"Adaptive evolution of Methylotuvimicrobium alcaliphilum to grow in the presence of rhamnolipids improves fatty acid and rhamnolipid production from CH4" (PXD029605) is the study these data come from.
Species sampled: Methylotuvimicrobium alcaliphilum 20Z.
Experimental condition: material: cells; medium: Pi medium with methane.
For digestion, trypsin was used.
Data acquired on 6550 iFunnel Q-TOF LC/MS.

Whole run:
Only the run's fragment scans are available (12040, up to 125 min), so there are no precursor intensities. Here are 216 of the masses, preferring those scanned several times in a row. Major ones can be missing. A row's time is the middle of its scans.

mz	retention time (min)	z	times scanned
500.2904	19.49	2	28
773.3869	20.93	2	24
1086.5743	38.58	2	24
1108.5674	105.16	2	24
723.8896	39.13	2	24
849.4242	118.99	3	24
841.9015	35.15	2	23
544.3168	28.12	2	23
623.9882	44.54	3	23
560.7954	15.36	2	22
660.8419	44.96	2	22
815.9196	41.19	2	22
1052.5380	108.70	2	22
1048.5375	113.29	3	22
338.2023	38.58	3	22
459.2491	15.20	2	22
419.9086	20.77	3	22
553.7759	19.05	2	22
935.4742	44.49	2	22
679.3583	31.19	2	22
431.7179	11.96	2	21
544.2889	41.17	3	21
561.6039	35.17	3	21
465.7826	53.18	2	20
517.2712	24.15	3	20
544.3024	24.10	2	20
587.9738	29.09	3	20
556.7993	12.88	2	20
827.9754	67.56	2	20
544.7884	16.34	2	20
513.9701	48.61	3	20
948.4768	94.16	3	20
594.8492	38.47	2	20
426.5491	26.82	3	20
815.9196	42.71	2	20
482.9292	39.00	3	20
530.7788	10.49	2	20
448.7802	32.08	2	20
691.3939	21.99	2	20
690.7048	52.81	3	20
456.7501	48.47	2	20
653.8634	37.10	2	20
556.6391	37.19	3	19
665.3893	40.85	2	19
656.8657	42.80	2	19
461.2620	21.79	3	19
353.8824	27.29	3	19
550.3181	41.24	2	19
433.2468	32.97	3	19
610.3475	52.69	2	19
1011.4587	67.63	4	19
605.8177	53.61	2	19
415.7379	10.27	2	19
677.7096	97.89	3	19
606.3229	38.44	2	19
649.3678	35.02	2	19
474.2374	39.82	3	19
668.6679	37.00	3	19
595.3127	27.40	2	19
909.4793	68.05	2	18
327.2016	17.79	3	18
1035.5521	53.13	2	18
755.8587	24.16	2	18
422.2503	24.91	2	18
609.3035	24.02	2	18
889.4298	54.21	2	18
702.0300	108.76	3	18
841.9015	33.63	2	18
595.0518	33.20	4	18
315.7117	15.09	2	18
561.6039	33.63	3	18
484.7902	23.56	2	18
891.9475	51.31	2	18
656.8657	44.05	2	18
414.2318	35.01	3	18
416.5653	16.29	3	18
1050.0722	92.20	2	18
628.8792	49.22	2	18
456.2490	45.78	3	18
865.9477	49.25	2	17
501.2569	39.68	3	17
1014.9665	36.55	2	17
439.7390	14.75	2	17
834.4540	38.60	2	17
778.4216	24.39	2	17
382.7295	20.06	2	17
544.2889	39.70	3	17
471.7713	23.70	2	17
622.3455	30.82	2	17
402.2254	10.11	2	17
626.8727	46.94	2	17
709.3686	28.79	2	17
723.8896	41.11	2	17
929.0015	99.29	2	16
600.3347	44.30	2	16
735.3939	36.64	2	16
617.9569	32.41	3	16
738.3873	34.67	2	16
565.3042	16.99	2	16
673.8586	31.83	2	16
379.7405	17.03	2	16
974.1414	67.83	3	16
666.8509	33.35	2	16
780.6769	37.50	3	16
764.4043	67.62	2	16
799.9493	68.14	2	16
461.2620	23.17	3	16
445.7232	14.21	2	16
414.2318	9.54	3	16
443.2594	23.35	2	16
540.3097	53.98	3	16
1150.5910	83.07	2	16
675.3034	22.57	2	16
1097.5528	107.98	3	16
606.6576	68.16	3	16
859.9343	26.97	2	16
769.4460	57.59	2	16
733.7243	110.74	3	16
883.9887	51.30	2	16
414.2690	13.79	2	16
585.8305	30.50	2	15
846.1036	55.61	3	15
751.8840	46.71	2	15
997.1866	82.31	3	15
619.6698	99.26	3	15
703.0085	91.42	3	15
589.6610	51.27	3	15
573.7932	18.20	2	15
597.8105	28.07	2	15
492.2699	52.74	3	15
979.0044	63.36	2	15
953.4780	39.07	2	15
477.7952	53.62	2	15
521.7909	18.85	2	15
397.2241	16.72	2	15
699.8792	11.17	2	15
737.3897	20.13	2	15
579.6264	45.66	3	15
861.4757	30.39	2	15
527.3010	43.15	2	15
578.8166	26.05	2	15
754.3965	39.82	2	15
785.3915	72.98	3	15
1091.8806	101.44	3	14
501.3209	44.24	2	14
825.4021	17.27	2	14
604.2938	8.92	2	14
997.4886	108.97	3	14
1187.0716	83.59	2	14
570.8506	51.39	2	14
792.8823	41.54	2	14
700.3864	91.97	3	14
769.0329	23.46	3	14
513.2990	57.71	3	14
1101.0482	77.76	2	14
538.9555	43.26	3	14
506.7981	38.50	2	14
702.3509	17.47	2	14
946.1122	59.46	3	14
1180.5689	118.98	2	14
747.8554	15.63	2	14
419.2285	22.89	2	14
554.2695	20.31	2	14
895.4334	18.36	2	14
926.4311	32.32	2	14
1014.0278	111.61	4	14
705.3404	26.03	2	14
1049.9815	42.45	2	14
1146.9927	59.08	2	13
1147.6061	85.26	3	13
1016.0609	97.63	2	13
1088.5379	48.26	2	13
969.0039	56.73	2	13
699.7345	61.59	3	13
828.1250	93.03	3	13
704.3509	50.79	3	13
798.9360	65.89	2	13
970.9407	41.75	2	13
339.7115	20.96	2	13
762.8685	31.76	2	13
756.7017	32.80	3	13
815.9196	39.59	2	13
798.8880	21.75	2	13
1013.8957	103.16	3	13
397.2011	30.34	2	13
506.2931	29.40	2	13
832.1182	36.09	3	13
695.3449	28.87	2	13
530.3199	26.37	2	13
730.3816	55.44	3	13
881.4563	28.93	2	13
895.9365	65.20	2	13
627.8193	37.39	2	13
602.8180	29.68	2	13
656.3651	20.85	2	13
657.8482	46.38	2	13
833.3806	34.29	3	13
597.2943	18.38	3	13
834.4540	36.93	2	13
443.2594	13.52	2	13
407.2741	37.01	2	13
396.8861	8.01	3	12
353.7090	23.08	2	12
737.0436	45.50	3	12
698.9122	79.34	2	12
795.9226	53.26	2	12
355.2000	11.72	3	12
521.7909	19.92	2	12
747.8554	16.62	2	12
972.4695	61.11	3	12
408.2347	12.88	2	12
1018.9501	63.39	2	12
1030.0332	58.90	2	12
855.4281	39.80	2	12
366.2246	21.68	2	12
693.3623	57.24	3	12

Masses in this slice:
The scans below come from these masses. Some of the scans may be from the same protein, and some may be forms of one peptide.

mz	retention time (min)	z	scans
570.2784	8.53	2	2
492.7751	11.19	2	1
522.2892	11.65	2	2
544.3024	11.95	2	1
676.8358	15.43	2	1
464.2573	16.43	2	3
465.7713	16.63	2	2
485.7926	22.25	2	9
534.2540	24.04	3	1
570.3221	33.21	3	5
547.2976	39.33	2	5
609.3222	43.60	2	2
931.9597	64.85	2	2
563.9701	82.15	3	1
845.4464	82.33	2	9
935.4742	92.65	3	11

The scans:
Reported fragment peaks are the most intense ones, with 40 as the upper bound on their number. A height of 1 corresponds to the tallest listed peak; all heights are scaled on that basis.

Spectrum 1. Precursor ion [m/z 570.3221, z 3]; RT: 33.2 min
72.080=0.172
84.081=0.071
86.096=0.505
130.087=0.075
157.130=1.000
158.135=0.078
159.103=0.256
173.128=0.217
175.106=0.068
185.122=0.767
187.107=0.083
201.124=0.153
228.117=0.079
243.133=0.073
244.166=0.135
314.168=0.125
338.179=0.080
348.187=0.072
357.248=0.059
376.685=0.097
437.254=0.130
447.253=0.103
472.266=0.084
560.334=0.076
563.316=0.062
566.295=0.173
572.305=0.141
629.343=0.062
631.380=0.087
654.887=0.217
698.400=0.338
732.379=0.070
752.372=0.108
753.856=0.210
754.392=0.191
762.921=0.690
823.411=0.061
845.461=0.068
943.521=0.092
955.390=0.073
Labelled peaks:
348.187  y(4)
447.253  y(5)
560.334  y(6)
631.380  y(7)
654.887  y(13)^2
698.400  y(14)^2
762.921  y(15)^2
314.168  b(3)
130.087  y(1)-NH3
752.372  b(7)-NH3
376.685  b(7)-NH3^2
72.080  immonium V
84.081  immonium K-NH3
86.096  immonium L/I
Possible sequences: {"ALESPDRPLVAIVGGSK": 0.90}

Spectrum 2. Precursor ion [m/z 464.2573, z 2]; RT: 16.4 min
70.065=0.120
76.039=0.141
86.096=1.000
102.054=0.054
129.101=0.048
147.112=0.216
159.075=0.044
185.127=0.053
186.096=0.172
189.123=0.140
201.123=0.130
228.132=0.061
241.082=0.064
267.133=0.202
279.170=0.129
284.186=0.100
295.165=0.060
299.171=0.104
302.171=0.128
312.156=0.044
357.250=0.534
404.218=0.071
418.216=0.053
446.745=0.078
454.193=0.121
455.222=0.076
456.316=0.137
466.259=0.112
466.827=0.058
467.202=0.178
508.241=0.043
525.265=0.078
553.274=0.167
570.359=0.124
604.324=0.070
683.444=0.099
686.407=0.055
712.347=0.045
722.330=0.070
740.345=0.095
Labelled peaks:
147.112  y(1)
357.250  y(3)
456.316  y(4)
570.359  y(5)
683.444  y(6)
129.101  y(1)-H2O
454.193  b(4)-H2O
102.054  a(1)
228.132  int(LN)
70.065  immonium P
86.096  immonium L/I
Possible sequences: {"EDLNVPIK": 0.99}

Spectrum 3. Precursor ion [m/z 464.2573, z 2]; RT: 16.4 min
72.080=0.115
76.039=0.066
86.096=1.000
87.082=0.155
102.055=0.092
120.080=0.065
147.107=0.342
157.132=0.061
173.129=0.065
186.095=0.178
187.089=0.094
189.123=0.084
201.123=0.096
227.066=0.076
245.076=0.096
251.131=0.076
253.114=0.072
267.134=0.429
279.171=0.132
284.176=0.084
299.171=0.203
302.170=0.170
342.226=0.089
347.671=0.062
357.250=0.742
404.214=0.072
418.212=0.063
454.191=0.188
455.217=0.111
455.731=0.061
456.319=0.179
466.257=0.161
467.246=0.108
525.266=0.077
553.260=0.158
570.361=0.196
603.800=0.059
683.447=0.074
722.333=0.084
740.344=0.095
Same precursor as scan 2 and at about the same time. Shared peaks include scan 2's y(3), y(4), y(5) and y(6).
Labelled peaks:
357.250  y(3)
456.319  y(4)
570.361  y(5)
683.447  y(6)
342.226  y(6)^2
245.076  b(2)
227.066  b(2)-H2O
454.191  b(4)-H2O
553.260  b(5)-H2O
102.055  a(1)
72.080  immonium V
86.096  immonium L/I
Possible sequences: {"EDLNVPIK": 0.99}

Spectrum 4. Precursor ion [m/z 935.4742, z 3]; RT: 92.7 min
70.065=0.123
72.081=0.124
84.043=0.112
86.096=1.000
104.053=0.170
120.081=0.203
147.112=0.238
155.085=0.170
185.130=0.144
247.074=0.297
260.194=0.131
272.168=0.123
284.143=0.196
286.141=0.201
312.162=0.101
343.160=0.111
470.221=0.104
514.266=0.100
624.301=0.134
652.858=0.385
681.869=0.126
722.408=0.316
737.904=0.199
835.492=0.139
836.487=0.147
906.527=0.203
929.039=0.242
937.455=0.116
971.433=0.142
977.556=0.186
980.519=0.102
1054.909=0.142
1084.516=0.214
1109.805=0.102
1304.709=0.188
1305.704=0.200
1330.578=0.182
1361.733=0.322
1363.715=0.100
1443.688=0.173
Labelled peaks:
147.112  y(1)
260.194  y(2)
722.408  y(6)
835.492  y(7)
906.527  y(8)
977.556  y(9)
1304.709  y(12)
652.858  y(12)^2
1361.733  y(13)
737.904  y(14)^2
286.141  b(3)
971.433  b(9)
1084.516  b(10)
1330.578  b(12)
185.130  int(AL)
247.074  int(MD)
343.160  int(DVQ)
470.221  int(PETAA)
70.065  immonium P
72.081  immonium V
84.043  immonium E-H2O
86.096  immonium L/I
104.053  immonium M
1305.704  y(12) M+1
Possible sequences: {"VADVQDDDLIMDIGPETAALYADILK": 0.90}

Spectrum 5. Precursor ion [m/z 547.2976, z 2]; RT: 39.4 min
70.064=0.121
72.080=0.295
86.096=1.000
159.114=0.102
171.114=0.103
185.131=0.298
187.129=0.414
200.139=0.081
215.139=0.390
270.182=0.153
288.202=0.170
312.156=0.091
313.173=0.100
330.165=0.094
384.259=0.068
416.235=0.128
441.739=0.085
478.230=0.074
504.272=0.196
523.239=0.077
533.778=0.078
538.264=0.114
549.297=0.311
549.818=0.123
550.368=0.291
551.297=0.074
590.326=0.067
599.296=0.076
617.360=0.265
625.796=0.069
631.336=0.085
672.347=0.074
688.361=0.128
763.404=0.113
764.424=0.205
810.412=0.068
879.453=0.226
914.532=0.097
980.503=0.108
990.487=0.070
Labelled peaks:
288.202  y(2)
504.272  y(4)
617.360  y(5)
764.424  y(6)
879.453  y(7)
980.503  y(8)
215.139  b(2)
330.165  b(3)
590.326  b(5)
312.156  b(3)-H2O
86.096  immonium L/I
Possible sequences: {"LTDFLTDIR": 0.99}

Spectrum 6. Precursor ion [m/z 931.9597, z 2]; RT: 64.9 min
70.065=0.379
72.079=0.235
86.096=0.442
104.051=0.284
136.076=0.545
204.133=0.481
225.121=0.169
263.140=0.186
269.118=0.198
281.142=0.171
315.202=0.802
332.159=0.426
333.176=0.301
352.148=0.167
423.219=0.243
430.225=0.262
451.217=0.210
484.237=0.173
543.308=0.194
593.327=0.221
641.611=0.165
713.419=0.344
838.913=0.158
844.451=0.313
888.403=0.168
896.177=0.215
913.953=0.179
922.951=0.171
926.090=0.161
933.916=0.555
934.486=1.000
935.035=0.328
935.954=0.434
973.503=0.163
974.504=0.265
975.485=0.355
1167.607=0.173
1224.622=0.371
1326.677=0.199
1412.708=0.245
Labelled peaks:
204.133  y(2)
333.176  y(3)
593.327  y(5)
1167.607  y(11)
1224.622  y(12)
1412.708  y(14)
838.913  y(16)^2
451.217  b(4)
332.159  b(3)-H2O
922.951  p-H2O^2
352.148  int(SYT)
72.079  immonium V
86.096  immonium L/I
136.076  immonium Y
Possible sequences: {"VSYTSTGGGAFLEFLEGK": 0.90}
Looks chimeric with: GTGNFGYNAATGEYGDMIEMGILDPAK, charge 3, m/z 931.43; its peaks: y(3) 315.202, y(5) 543.308, y(7) 713.419, y(9) 973.503

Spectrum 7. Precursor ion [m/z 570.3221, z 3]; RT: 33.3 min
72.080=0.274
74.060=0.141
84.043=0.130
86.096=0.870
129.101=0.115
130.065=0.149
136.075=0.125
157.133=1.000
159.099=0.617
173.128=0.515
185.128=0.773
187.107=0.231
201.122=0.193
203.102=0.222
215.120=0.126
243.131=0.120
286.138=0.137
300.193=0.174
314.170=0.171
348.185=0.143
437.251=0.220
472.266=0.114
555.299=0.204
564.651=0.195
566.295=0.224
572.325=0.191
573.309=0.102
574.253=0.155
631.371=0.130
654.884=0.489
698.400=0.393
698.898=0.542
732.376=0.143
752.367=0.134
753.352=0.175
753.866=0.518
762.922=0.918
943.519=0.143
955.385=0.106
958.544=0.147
Same precursor as scan 1 and at about the same time. Shared peaks include that scan's b(3), y(4), y(7), y(13)^2, y(14)^2 and y(15)^2.
Labelled peaks:
74.060  y(1)^2
348.185  y(4)
631.371  y(7)
654.884  y(13)^2
698.400  y(14)^2
762.922  y(15)^2
185.128  b(2)
314.170  b(3)
129.101  y(1)-H2O
157.133  a(2)
564.651  p-NH3^3
72.080  immonium V
84.043  immonium E-H2O
86.096  immonium L/I
698.898  y(14)^2 M+1
Possible sequences: {"ALESPDRPLVAIVGGSK": 0.90}

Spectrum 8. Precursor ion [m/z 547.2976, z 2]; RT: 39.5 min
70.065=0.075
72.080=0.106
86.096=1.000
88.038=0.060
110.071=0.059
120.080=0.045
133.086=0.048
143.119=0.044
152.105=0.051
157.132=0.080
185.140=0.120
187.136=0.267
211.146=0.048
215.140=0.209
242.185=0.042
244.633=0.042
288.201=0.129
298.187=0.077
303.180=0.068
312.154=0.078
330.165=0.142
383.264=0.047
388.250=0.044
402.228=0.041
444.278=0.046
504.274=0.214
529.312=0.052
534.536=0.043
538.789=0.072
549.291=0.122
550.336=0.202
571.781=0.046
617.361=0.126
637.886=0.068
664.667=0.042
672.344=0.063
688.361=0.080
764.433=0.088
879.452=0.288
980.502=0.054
Same precursor as scan 5 and at about the same time. Recurring here: that scan's b(2), b(3), y(2), y(4), y(5), y(6), y(7) and y(8).
Labelled peaks:
288.201  y(2)
504.274  y(4)
617.361  y(5)
764.433  y(6)
879.452  y(7)
980.502  y(8)
215.140  b(2)
330.165  b(3)
312.154  b(3)-H2O
538.789  p-NH3^2
86.096  immonium L/I
88.038  immonium D
120.080  immonium F
Possible sequences: {"LTDFLTDIR": 0.99}

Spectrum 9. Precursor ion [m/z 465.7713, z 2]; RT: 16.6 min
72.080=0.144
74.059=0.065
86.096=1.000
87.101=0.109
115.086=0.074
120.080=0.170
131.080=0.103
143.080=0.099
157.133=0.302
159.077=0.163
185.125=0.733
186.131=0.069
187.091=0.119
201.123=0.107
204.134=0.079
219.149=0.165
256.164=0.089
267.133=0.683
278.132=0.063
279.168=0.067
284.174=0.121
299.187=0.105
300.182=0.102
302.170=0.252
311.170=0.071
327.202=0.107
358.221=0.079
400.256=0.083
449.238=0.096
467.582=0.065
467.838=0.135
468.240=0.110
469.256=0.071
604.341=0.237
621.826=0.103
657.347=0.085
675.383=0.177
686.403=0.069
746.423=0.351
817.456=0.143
Labelled peaks:
204.134  y(2)
400.256  y(4)
604.341  y(6)
675.383  y(7)
746.423  y(8)
817.456  y(9)
185.125  b(2)
256.164  b(3)
327.202  b(4)
157.133  a(2)
115.086  int(AA-CO)
143.080  int(AA)
72.080  immonium V
86.096  immonium L/I
120.080  immonium F
Possible sequences: {"IAAAGFPVGK": 0.99}

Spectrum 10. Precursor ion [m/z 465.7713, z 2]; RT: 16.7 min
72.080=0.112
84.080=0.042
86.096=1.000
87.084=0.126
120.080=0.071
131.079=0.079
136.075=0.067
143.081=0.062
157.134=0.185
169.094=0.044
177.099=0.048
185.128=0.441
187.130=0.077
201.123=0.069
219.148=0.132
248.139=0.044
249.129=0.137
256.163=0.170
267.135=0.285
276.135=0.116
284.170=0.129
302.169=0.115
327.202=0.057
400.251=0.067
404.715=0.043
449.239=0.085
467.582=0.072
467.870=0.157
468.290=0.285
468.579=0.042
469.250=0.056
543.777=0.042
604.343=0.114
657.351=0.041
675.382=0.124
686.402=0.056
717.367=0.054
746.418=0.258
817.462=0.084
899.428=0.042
The same precursor as scan 9 and at about the same time. The peaks in common include that scan's b(2), b(3), b(4), y(4), y(6), y(7), y(8) and y(9).
Labelled peaks:
400.251  y(4)
604.343  y(6)
675.382  y(7)
746.418  y(8)
817.462  y(9)
185.128  b(2)
256.163  b(3)
327.202  b(4)
157.134  a(2)
143.081  int(AA)
276.135  int(AGF)
72.080  immonium V
84.080  immonium K-NH3
86.096  immonium L/I
120.080  immonium F
Possible sequences: {"IAAAGFPVGK": 0.99}

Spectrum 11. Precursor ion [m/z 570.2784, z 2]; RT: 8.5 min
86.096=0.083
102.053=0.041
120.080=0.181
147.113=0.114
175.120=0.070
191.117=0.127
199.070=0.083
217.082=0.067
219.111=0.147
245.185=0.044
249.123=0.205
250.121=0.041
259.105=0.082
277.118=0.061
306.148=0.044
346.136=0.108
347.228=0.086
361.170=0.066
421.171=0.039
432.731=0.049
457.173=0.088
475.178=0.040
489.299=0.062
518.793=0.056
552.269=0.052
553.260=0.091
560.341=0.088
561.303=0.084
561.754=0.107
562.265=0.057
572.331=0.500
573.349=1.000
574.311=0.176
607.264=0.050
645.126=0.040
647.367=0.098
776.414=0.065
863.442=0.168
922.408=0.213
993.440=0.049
Labelled peaks:
147.113  y(1)
347.228  y(3)
489.299  y(5)
560.341  y(6)
647.367  y(7)
776.414  y(8)
863.442  y(9)
277.118  b(2)
993.440  b(10)
259.105  b(2)-H2O
346.136  b(3)-H2O
475.178  b(4)-H2O
102.053  a(1)
249.123  a(2)
120.080  immonium F
Possible sequences: {"EFSESAAATVK": 0.99}

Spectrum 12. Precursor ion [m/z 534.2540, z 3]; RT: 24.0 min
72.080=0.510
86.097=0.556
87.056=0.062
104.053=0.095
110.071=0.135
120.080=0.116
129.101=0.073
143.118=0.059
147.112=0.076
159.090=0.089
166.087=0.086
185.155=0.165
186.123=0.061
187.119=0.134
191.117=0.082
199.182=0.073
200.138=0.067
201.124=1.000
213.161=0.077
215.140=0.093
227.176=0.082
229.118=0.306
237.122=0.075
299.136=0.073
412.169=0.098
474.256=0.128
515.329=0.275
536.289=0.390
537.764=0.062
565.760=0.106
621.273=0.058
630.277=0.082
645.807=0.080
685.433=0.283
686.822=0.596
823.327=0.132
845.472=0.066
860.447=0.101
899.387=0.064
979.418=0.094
Labelled peaks:
147.112  y(1)
474.256  y(4)
565.760  y(9)^2
630.277  y(10)^2
686.822  y(11)^2
229.118  b(2)
129.101  y(1)-H2O
621.273  y(10)-H2O^2
201.124  a(2)
199.182  int(IL-CO)
227.176  int(IL)
86.097  immonium L/I
110.071  immonium H
120.080  immonium F
Possible sequences: {"DILEHFEQDPETK": 0.90}

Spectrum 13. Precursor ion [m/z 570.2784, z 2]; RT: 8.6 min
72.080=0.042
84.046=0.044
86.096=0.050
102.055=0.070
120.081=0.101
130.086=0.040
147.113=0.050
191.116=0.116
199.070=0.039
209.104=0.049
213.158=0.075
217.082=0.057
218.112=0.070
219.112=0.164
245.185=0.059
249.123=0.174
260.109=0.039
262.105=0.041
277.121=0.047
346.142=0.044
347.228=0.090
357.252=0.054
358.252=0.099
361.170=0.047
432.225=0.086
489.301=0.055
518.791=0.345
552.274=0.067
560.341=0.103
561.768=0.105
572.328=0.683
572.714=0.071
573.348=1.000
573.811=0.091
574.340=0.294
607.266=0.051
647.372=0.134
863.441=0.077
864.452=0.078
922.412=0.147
The same precursor as scan 11 and at about the same time. The peaks in common include scan 11's b(2), y(1), y(3), y(5), y(6), y(7) and y(9).
Labelled peaks:
147.113  y(1)
347.228  y(3)
489.301  y(5)
560.341  y(6)
647.372  y(7)
863.441  y(9)
432.225  y(9)^2
277.121  b(2)
130.086  y(1)-NH3
346.142  b(3)-H2O
102.055  a(1)
249.123  a(2)
561.768  p-NH3^2
72.080  immonium V
120.081  immonium F
864.452  y(9) M+1
Possible sequences: {"EFSESAAATVK": 0.99}

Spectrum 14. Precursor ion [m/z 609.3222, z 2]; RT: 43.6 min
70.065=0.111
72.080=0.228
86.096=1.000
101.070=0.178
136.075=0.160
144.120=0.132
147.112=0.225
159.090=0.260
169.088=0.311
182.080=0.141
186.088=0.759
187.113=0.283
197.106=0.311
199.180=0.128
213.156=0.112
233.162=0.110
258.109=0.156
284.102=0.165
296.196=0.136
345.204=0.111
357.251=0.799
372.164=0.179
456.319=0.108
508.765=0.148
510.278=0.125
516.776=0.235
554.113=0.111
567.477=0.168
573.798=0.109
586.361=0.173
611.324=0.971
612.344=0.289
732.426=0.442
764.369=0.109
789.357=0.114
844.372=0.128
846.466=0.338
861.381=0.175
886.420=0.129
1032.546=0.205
Labelled peaks:
147.112  y(1)
357.251  y(3)
456.319  y(4)
732.426  y(6)
846.466  y(7)
1032.546  y(8)
516.776  y(8)^2
573.798  y(9)^2
186.088  b(2)
372.164  b(3)
861.381  b(7)
70.065  immonium P
72.080  immonium V
86.096  immonium L/I
159.090  immonium W
Possible sequences: {"ANWNFEVPLK": 0.90}

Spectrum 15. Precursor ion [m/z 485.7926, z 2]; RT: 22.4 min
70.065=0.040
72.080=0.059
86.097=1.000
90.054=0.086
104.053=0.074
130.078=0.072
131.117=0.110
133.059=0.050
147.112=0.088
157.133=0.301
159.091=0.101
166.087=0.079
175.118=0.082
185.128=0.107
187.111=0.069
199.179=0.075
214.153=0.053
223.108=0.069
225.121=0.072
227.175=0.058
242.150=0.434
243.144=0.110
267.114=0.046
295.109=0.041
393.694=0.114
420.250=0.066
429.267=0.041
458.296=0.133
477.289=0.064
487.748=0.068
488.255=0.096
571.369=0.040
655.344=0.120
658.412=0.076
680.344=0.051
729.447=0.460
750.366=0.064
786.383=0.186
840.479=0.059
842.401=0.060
Labelled peaks:
147.112  y(1)
458.296  y(4)
658.412  y(6)
729.447  y(7)
242.150  b(2)
840.479  y(8)-NH3
420.250  y(8)-H2O^2
225.121  b(2)-NH3
214.153  a(2)
477.289  p-NH3^2
70.065  immonium P
86.097  immonium L/I
Possible sequences: {"IQASLPTIK": 0.90}

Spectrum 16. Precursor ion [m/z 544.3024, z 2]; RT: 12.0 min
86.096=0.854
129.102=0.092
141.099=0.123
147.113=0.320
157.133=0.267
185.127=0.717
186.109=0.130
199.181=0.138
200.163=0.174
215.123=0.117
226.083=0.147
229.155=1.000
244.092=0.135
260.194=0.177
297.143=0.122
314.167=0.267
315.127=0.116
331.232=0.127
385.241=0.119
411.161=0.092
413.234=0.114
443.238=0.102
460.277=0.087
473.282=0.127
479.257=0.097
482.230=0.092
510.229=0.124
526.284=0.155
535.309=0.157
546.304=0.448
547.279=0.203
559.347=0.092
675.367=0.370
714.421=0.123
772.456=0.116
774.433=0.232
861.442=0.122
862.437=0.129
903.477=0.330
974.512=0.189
Labelled peaks:
147.113  y(1)
675.367  y(6)
774.433  y(7)
903.477  y(8)
974.512  y(9)
185.127  b(2)
314.167  b(3)
413.234  b(4)
129.102  y(1)-H2O
443.238  y(8)-H2O^2
479.257  y(9)-NH3^2
157.133  a(2)
385.241  a(4)
315.127  int(EAN)
86.096  immonium L/I
Possible sequences: {"LAEVEANLTK": 0.99}

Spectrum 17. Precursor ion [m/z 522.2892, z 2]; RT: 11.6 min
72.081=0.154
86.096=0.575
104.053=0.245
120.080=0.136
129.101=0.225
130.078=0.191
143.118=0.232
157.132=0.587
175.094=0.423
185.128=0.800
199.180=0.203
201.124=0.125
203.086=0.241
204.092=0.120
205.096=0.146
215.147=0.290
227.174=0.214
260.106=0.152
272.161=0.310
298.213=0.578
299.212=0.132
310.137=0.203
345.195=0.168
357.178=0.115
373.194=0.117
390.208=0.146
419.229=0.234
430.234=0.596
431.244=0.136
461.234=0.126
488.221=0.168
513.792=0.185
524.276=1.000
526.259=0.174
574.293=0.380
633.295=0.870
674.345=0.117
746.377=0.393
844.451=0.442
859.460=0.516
Labelled peaks:
390.208  y(3)
633.295  y(5)
746.377  y(6)
859.460  y(7)
430.234  y(7)^2
185.128  b(2)
298.213  b(3)
157.132  a(2)
199.180  int(IL-CO)
227.174  int(IL)
357.178  int(INE)
86.096  immonium L/I
Possible sequences: {"AILINENTR": 0.90}

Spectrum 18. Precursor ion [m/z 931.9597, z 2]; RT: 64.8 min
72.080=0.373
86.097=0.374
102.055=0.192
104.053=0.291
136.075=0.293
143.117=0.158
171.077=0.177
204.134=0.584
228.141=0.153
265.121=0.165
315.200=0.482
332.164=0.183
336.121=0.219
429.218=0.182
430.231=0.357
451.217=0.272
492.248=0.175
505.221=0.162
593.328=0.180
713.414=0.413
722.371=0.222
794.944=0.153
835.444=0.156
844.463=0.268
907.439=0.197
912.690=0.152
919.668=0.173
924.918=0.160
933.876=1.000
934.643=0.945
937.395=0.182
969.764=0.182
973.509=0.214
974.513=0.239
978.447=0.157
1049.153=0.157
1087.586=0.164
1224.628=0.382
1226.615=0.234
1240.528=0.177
Same precursor as scan 6 and at about the same time. The peaks in common include scan 6's b(4), y(2), y(5) and y(12).
Labelled peaks:
204.134  y(2)
593.328  y(5)
722.371  y(6)
1224.628  y(12)
451.217  b(4)
332.164  b(3)-H2O
72.080  immonium V
86.097  immonium L/I
102.055  immonium E
136.075  immonium Y
Possible sequences: {"VSYTSTGGGAFLEFLEGK": 0.90}
Looks chimeric with: GTGNFGYNAATGEYGDMIEMGILDPAK, charge 3, m/z 931.43; its peaks: y(3) 315.200, y(4) 430.231, y(7) 713.414, y(8) 844.463, b(13) 1240.528

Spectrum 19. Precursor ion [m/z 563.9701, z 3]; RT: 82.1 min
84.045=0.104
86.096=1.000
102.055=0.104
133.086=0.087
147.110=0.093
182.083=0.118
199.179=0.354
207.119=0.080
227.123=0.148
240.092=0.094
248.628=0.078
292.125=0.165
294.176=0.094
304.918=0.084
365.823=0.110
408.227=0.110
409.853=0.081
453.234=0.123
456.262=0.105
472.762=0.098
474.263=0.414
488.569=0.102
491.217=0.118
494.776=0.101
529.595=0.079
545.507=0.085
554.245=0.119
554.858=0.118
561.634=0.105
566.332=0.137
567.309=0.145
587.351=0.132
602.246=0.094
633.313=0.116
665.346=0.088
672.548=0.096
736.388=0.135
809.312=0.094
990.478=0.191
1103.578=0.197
Labelled peaks:
474.263  y(4)
587.351  y(5)
294.176  y(5)^2
408.227  y(7)^2
472.762  y(8)^2
633.313  b(5)
990.478  b(8)
1103.578  b(9)
456.262  y(4)-H2O
199.179  a(2)
292.125  int(YQ)
84.045  immonium E-H2O
86.096  immonium L/I
102.055  immonium E
Possible sequences: {"LIYQDLEDLIEAVR": 0.90}

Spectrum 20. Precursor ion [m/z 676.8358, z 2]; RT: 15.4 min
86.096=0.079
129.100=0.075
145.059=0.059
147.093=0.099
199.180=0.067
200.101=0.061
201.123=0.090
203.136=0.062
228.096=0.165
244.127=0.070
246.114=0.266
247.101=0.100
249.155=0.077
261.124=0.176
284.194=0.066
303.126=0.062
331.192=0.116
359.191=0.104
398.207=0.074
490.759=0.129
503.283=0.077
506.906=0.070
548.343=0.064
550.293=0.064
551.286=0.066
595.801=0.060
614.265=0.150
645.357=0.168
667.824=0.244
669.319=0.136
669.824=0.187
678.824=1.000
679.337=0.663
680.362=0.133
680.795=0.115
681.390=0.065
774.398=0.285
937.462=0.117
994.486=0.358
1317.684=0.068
Labelled peaks:
503.283  y(4)
645.357  y(6)
774.398  y(7)
937.462  y(8)
994.486  y(9)
145.059  b(2)
359.191  b(4)
129.100  y(1)-H2O
595.801  y(11)-H2O^2
228.096  b(3)-H2O
398.207  b(5)-H2O
86.096  immonium L/I
Possible sequences: {"SGTLGYEAADQLK": 0.99}

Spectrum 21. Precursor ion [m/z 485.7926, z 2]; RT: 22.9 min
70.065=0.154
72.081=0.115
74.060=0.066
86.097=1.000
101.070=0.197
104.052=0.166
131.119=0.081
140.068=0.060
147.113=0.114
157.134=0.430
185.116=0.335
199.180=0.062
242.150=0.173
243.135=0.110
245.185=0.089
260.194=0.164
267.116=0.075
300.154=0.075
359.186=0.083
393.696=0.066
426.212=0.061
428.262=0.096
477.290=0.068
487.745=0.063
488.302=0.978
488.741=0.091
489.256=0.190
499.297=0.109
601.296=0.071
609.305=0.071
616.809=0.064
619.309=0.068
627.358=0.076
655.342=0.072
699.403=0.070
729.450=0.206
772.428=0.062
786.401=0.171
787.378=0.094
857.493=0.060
The same precursor as scan 15 and at about the same time. Recurring here: scan 15's b(2), y(1) and y(7).
Labelled peaks:
147.113  y(1)
260.194  y(2)
729.450  y(7)
242.150  b(2)
477.290  p-NH3^2
70.065  immonium P
74.060  immonium T
86.097  immonium L/I
101.070  immonium Q
Possible sequences: {"IQASLPTIK": 0.90}

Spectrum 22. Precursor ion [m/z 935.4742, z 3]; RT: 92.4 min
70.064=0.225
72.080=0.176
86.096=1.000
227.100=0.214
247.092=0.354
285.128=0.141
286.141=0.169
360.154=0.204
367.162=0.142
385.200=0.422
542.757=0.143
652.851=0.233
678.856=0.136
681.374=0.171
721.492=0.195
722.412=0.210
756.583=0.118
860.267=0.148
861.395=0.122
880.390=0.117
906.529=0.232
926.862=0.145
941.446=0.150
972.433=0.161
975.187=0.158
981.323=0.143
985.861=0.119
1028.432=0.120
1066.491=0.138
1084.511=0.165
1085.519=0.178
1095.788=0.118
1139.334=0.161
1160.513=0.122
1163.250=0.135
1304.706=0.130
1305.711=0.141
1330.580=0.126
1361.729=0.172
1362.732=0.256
Same precursor as scan 4 and at about the same time. Shared peaks include scan 4's b(3), b(10), b(12), y(6), y(8), y(12), y(12)^2 and y(13).
Labelled peaks:
722.412  y(6)
906.529  y(8)
1304.706  y(12)
652.851  y(12)^2
1361.729  y(13)
681.374  y(13)^2
286.141  b(3)
1084.511  b(10)
1330.580  b(12)
1066.491  b(10)-H2O
227.100  int(PE)
70.064  immonium P
72.080  immonium V
86.096  immonium L/I
1085.519  b(10) M+1
1305.711  y(12) M+1
1362.732  y(13) M+1
Possible sequences: {"VADVQDDDLIMDIGPETAALYADILK": 0.90}

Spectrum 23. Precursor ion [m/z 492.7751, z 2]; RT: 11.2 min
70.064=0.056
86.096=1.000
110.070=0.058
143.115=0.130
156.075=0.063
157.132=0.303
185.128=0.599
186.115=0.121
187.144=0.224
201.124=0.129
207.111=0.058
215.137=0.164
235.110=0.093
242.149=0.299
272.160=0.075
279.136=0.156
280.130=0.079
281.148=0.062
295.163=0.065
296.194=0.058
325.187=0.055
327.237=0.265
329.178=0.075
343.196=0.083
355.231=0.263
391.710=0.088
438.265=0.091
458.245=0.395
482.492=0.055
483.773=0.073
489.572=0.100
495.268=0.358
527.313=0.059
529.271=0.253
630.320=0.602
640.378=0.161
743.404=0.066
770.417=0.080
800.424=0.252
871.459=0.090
Labelled peaks:
529.271  y(5)
630.320  y(6)
743.404  y(7)
800.424  y(8)
871.459  y(9)
185.128  b(2)
242.149  b(3)
355.231  b(4)
527.313  b(6)
391.710  y(8)-H2O^2
438.265  b(5)-H2O
157.132  a(2)
327.237  a(4)
483.773  p-H2O^2
187.144  int(LT-CO)
215.137  int(LT)
272.160  int(GLT)
343.196  int(AGLT)
70.064  immonium P
86.096  immonium L/I
Possible sequences: {"IAGLTAPEGR": 0.99}

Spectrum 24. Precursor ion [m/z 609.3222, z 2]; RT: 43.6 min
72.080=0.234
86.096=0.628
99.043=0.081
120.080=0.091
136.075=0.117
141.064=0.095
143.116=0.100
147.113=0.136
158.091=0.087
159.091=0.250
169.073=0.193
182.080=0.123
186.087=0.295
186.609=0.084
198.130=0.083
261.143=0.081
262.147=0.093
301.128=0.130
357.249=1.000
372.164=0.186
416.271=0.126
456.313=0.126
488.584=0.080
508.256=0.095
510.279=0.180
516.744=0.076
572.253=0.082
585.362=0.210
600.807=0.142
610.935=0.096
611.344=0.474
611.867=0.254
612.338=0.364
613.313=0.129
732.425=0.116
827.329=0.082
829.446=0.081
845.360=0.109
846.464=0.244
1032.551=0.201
Same precursor as scan 14 and at about the same time. Shared peaks include scan 14's b(2), b(3), y(1), y(3), y(4), y(6), y(7) and y(8).
Labelled peaks:
147.113  y(1)
357.249  y(3)
456.313  y(4)
585.362  y(5)
732.425  y(6)
846.464  y(7)
1032.551  y(8)
186.087  b(2)
372.164  b(3)
829.446  y(7)-NH3
158.091  a(2)
600.807  p-NH3^2
301.128  int(NW)
72.080  immonium V
86.096  immonium L/I
120.080  immonium F
159.091  immonium W
Possible sequences: {"ANWNFEVPLK": 0.90}

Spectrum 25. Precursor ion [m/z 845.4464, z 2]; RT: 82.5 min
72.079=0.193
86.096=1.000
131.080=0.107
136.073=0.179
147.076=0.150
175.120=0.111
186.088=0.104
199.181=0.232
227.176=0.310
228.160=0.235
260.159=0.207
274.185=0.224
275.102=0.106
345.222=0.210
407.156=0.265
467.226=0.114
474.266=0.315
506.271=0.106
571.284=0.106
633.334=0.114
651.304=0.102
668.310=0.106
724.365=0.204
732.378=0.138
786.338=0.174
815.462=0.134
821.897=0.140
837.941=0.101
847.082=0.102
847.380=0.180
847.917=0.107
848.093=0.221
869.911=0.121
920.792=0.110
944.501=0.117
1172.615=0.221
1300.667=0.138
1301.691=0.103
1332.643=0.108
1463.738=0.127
Labelled peaks:
175.120  y(1)
274.185  y(2)
345.222  y(3)
474.266  y(4)
815.462  y(7)
944.501  y(8)
1172.615  y(10)
1300.667  y(11)
1463.738  y(12)
732.378  y(12)^2
227.176  b(2)
633.334  b(5)
199.181  a(2)
407.156  int(YQD)
72.079  immonium V
86.096  immonium L/I
136.073  immonium Y
Possible sequences: {"LIYQDLEDLIEAVR": 0.90}

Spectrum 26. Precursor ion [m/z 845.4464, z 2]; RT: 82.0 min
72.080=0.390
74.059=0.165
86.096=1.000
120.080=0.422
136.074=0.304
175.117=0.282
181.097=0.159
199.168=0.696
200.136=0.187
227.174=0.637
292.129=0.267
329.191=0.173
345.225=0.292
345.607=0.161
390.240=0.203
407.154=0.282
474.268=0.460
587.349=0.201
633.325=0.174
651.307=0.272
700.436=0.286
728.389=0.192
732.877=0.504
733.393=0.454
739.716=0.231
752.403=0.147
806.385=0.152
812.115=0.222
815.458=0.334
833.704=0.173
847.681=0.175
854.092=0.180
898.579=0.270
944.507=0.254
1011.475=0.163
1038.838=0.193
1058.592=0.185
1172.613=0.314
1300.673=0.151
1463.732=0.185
The same precursor as scan 25 and at about the same time. The peaks in common include scan 25's y(1), y(3), y(4), y(7), y(8), y(10), y(11) and y(12).
Labelled peaks:
175.117  y(1)
345.225  y(3)
474.268  y(4)
587.349  y(5)
700.436  y(6)
815.458  y(7)
944.507  y(8)
1172.613  y(10)
1300.673  y(11)
1463.732  y(12)
227.174  b(2)
390.240  b(3)
633.325  b(5)
728.389  b(6)-H2O
292.129  int(YQ)
407.154  int(YQD)
72.080  immonium V
86.096  immonium L/I
136.074  immonium Y
Possible sequences: {"LIYQDLEDLIEAVR": 0.90}

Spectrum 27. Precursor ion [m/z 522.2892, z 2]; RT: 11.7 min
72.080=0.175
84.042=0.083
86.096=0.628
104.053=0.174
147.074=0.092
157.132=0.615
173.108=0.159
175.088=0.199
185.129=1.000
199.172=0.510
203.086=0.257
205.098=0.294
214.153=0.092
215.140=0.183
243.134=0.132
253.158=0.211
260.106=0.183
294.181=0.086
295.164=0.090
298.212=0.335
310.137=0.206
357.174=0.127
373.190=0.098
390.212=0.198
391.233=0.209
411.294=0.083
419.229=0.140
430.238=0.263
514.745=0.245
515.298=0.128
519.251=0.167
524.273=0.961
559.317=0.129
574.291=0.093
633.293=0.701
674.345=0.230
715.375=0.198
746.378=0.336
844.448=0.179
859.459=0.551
The same precursor as scan 17 and at about the same time. Shared peaks include that scan's b(2), b(3), y(3), y(5), y(6), y(7) and y(7)^2.
Labelled peaks:
390.212  y(3)
519.251  y(4)
633.293  y(5)
746.378  y(6)
859.459  y(7)
430.238  y(7)^2
185.129  b(2)
298.212  b(3)
411.294  b(4)
157.132  a(2)
357.174  int(INE)
86.096  immonium L/I
Possible sequences: {"AILINENTR": 0.90}

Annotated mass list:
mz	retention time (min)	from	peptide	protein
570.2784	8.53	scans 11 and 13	EFSESAAATVK	pgk
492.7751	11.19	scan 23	IAGLTAPEGR	mtkB
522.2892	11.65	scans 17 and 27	AILINENTR	mtkB
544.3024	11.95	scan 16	LAEVEANLTK	hao
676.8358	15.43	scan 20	SGTLGYEAADQLK	mtkB
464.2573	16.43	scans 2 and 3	EDLNVPIK	pgk
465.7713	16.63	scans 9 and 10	IAAAGFPVGK	pgk
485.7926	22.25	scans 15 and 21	IQASLPTIK	pgk
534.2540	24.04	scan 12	DILEHFEQDPETK	mtkB
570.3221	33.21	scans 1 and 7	ALESPDRPLVAIVGGSK	pgk
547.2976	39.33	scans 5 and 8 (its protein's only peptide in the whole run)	LTDFLTDIR	pdhB (rests on one peptide)
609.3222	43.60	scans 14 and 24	ANWNFEVPLK	hao
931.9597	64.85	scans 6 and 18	VSYTSTGGGAFLEFLEGK	pgk
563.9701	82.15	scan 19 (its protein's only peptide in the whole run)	LIYQDLEDLIEAVR	purF (rests on one peptide)
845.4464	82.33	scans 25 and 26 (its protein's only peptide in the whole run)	LIYQDLEDLIEAVR	purF (rests on one peptide)
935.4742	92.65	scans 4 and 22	VADVQDDDLIMDIGPETAALYADILK	pgk

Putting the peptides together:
- Scans 1, 2, 3, 4, 6, 7, 9, 10, 11, 13, 15, 18, 21 and 22: 7 peptides of Phosphoglycerate kinase (pgk, G4SVX2). These scans cover residues 20-27, 37-45, 177-193, 222-231, 267-277, 279-304 and 361-378 of its 390 residues.
- Scans 12, 17, 20, 23 and 27: 4 peptides of Succinate--CoA ligase [ADP-forming] subunit alpha (mtkB, G4T3S4). These scans cover residues 2-10, 158-170, 194-206 and 238-247 of its 296 residues.
- Scans 14, 16 and 24: 2 peptides of Hydroxylamine oxidoreductase (hao, G4T1T4). These scans cover residues 125-134 and 291-300 of its 551 residues.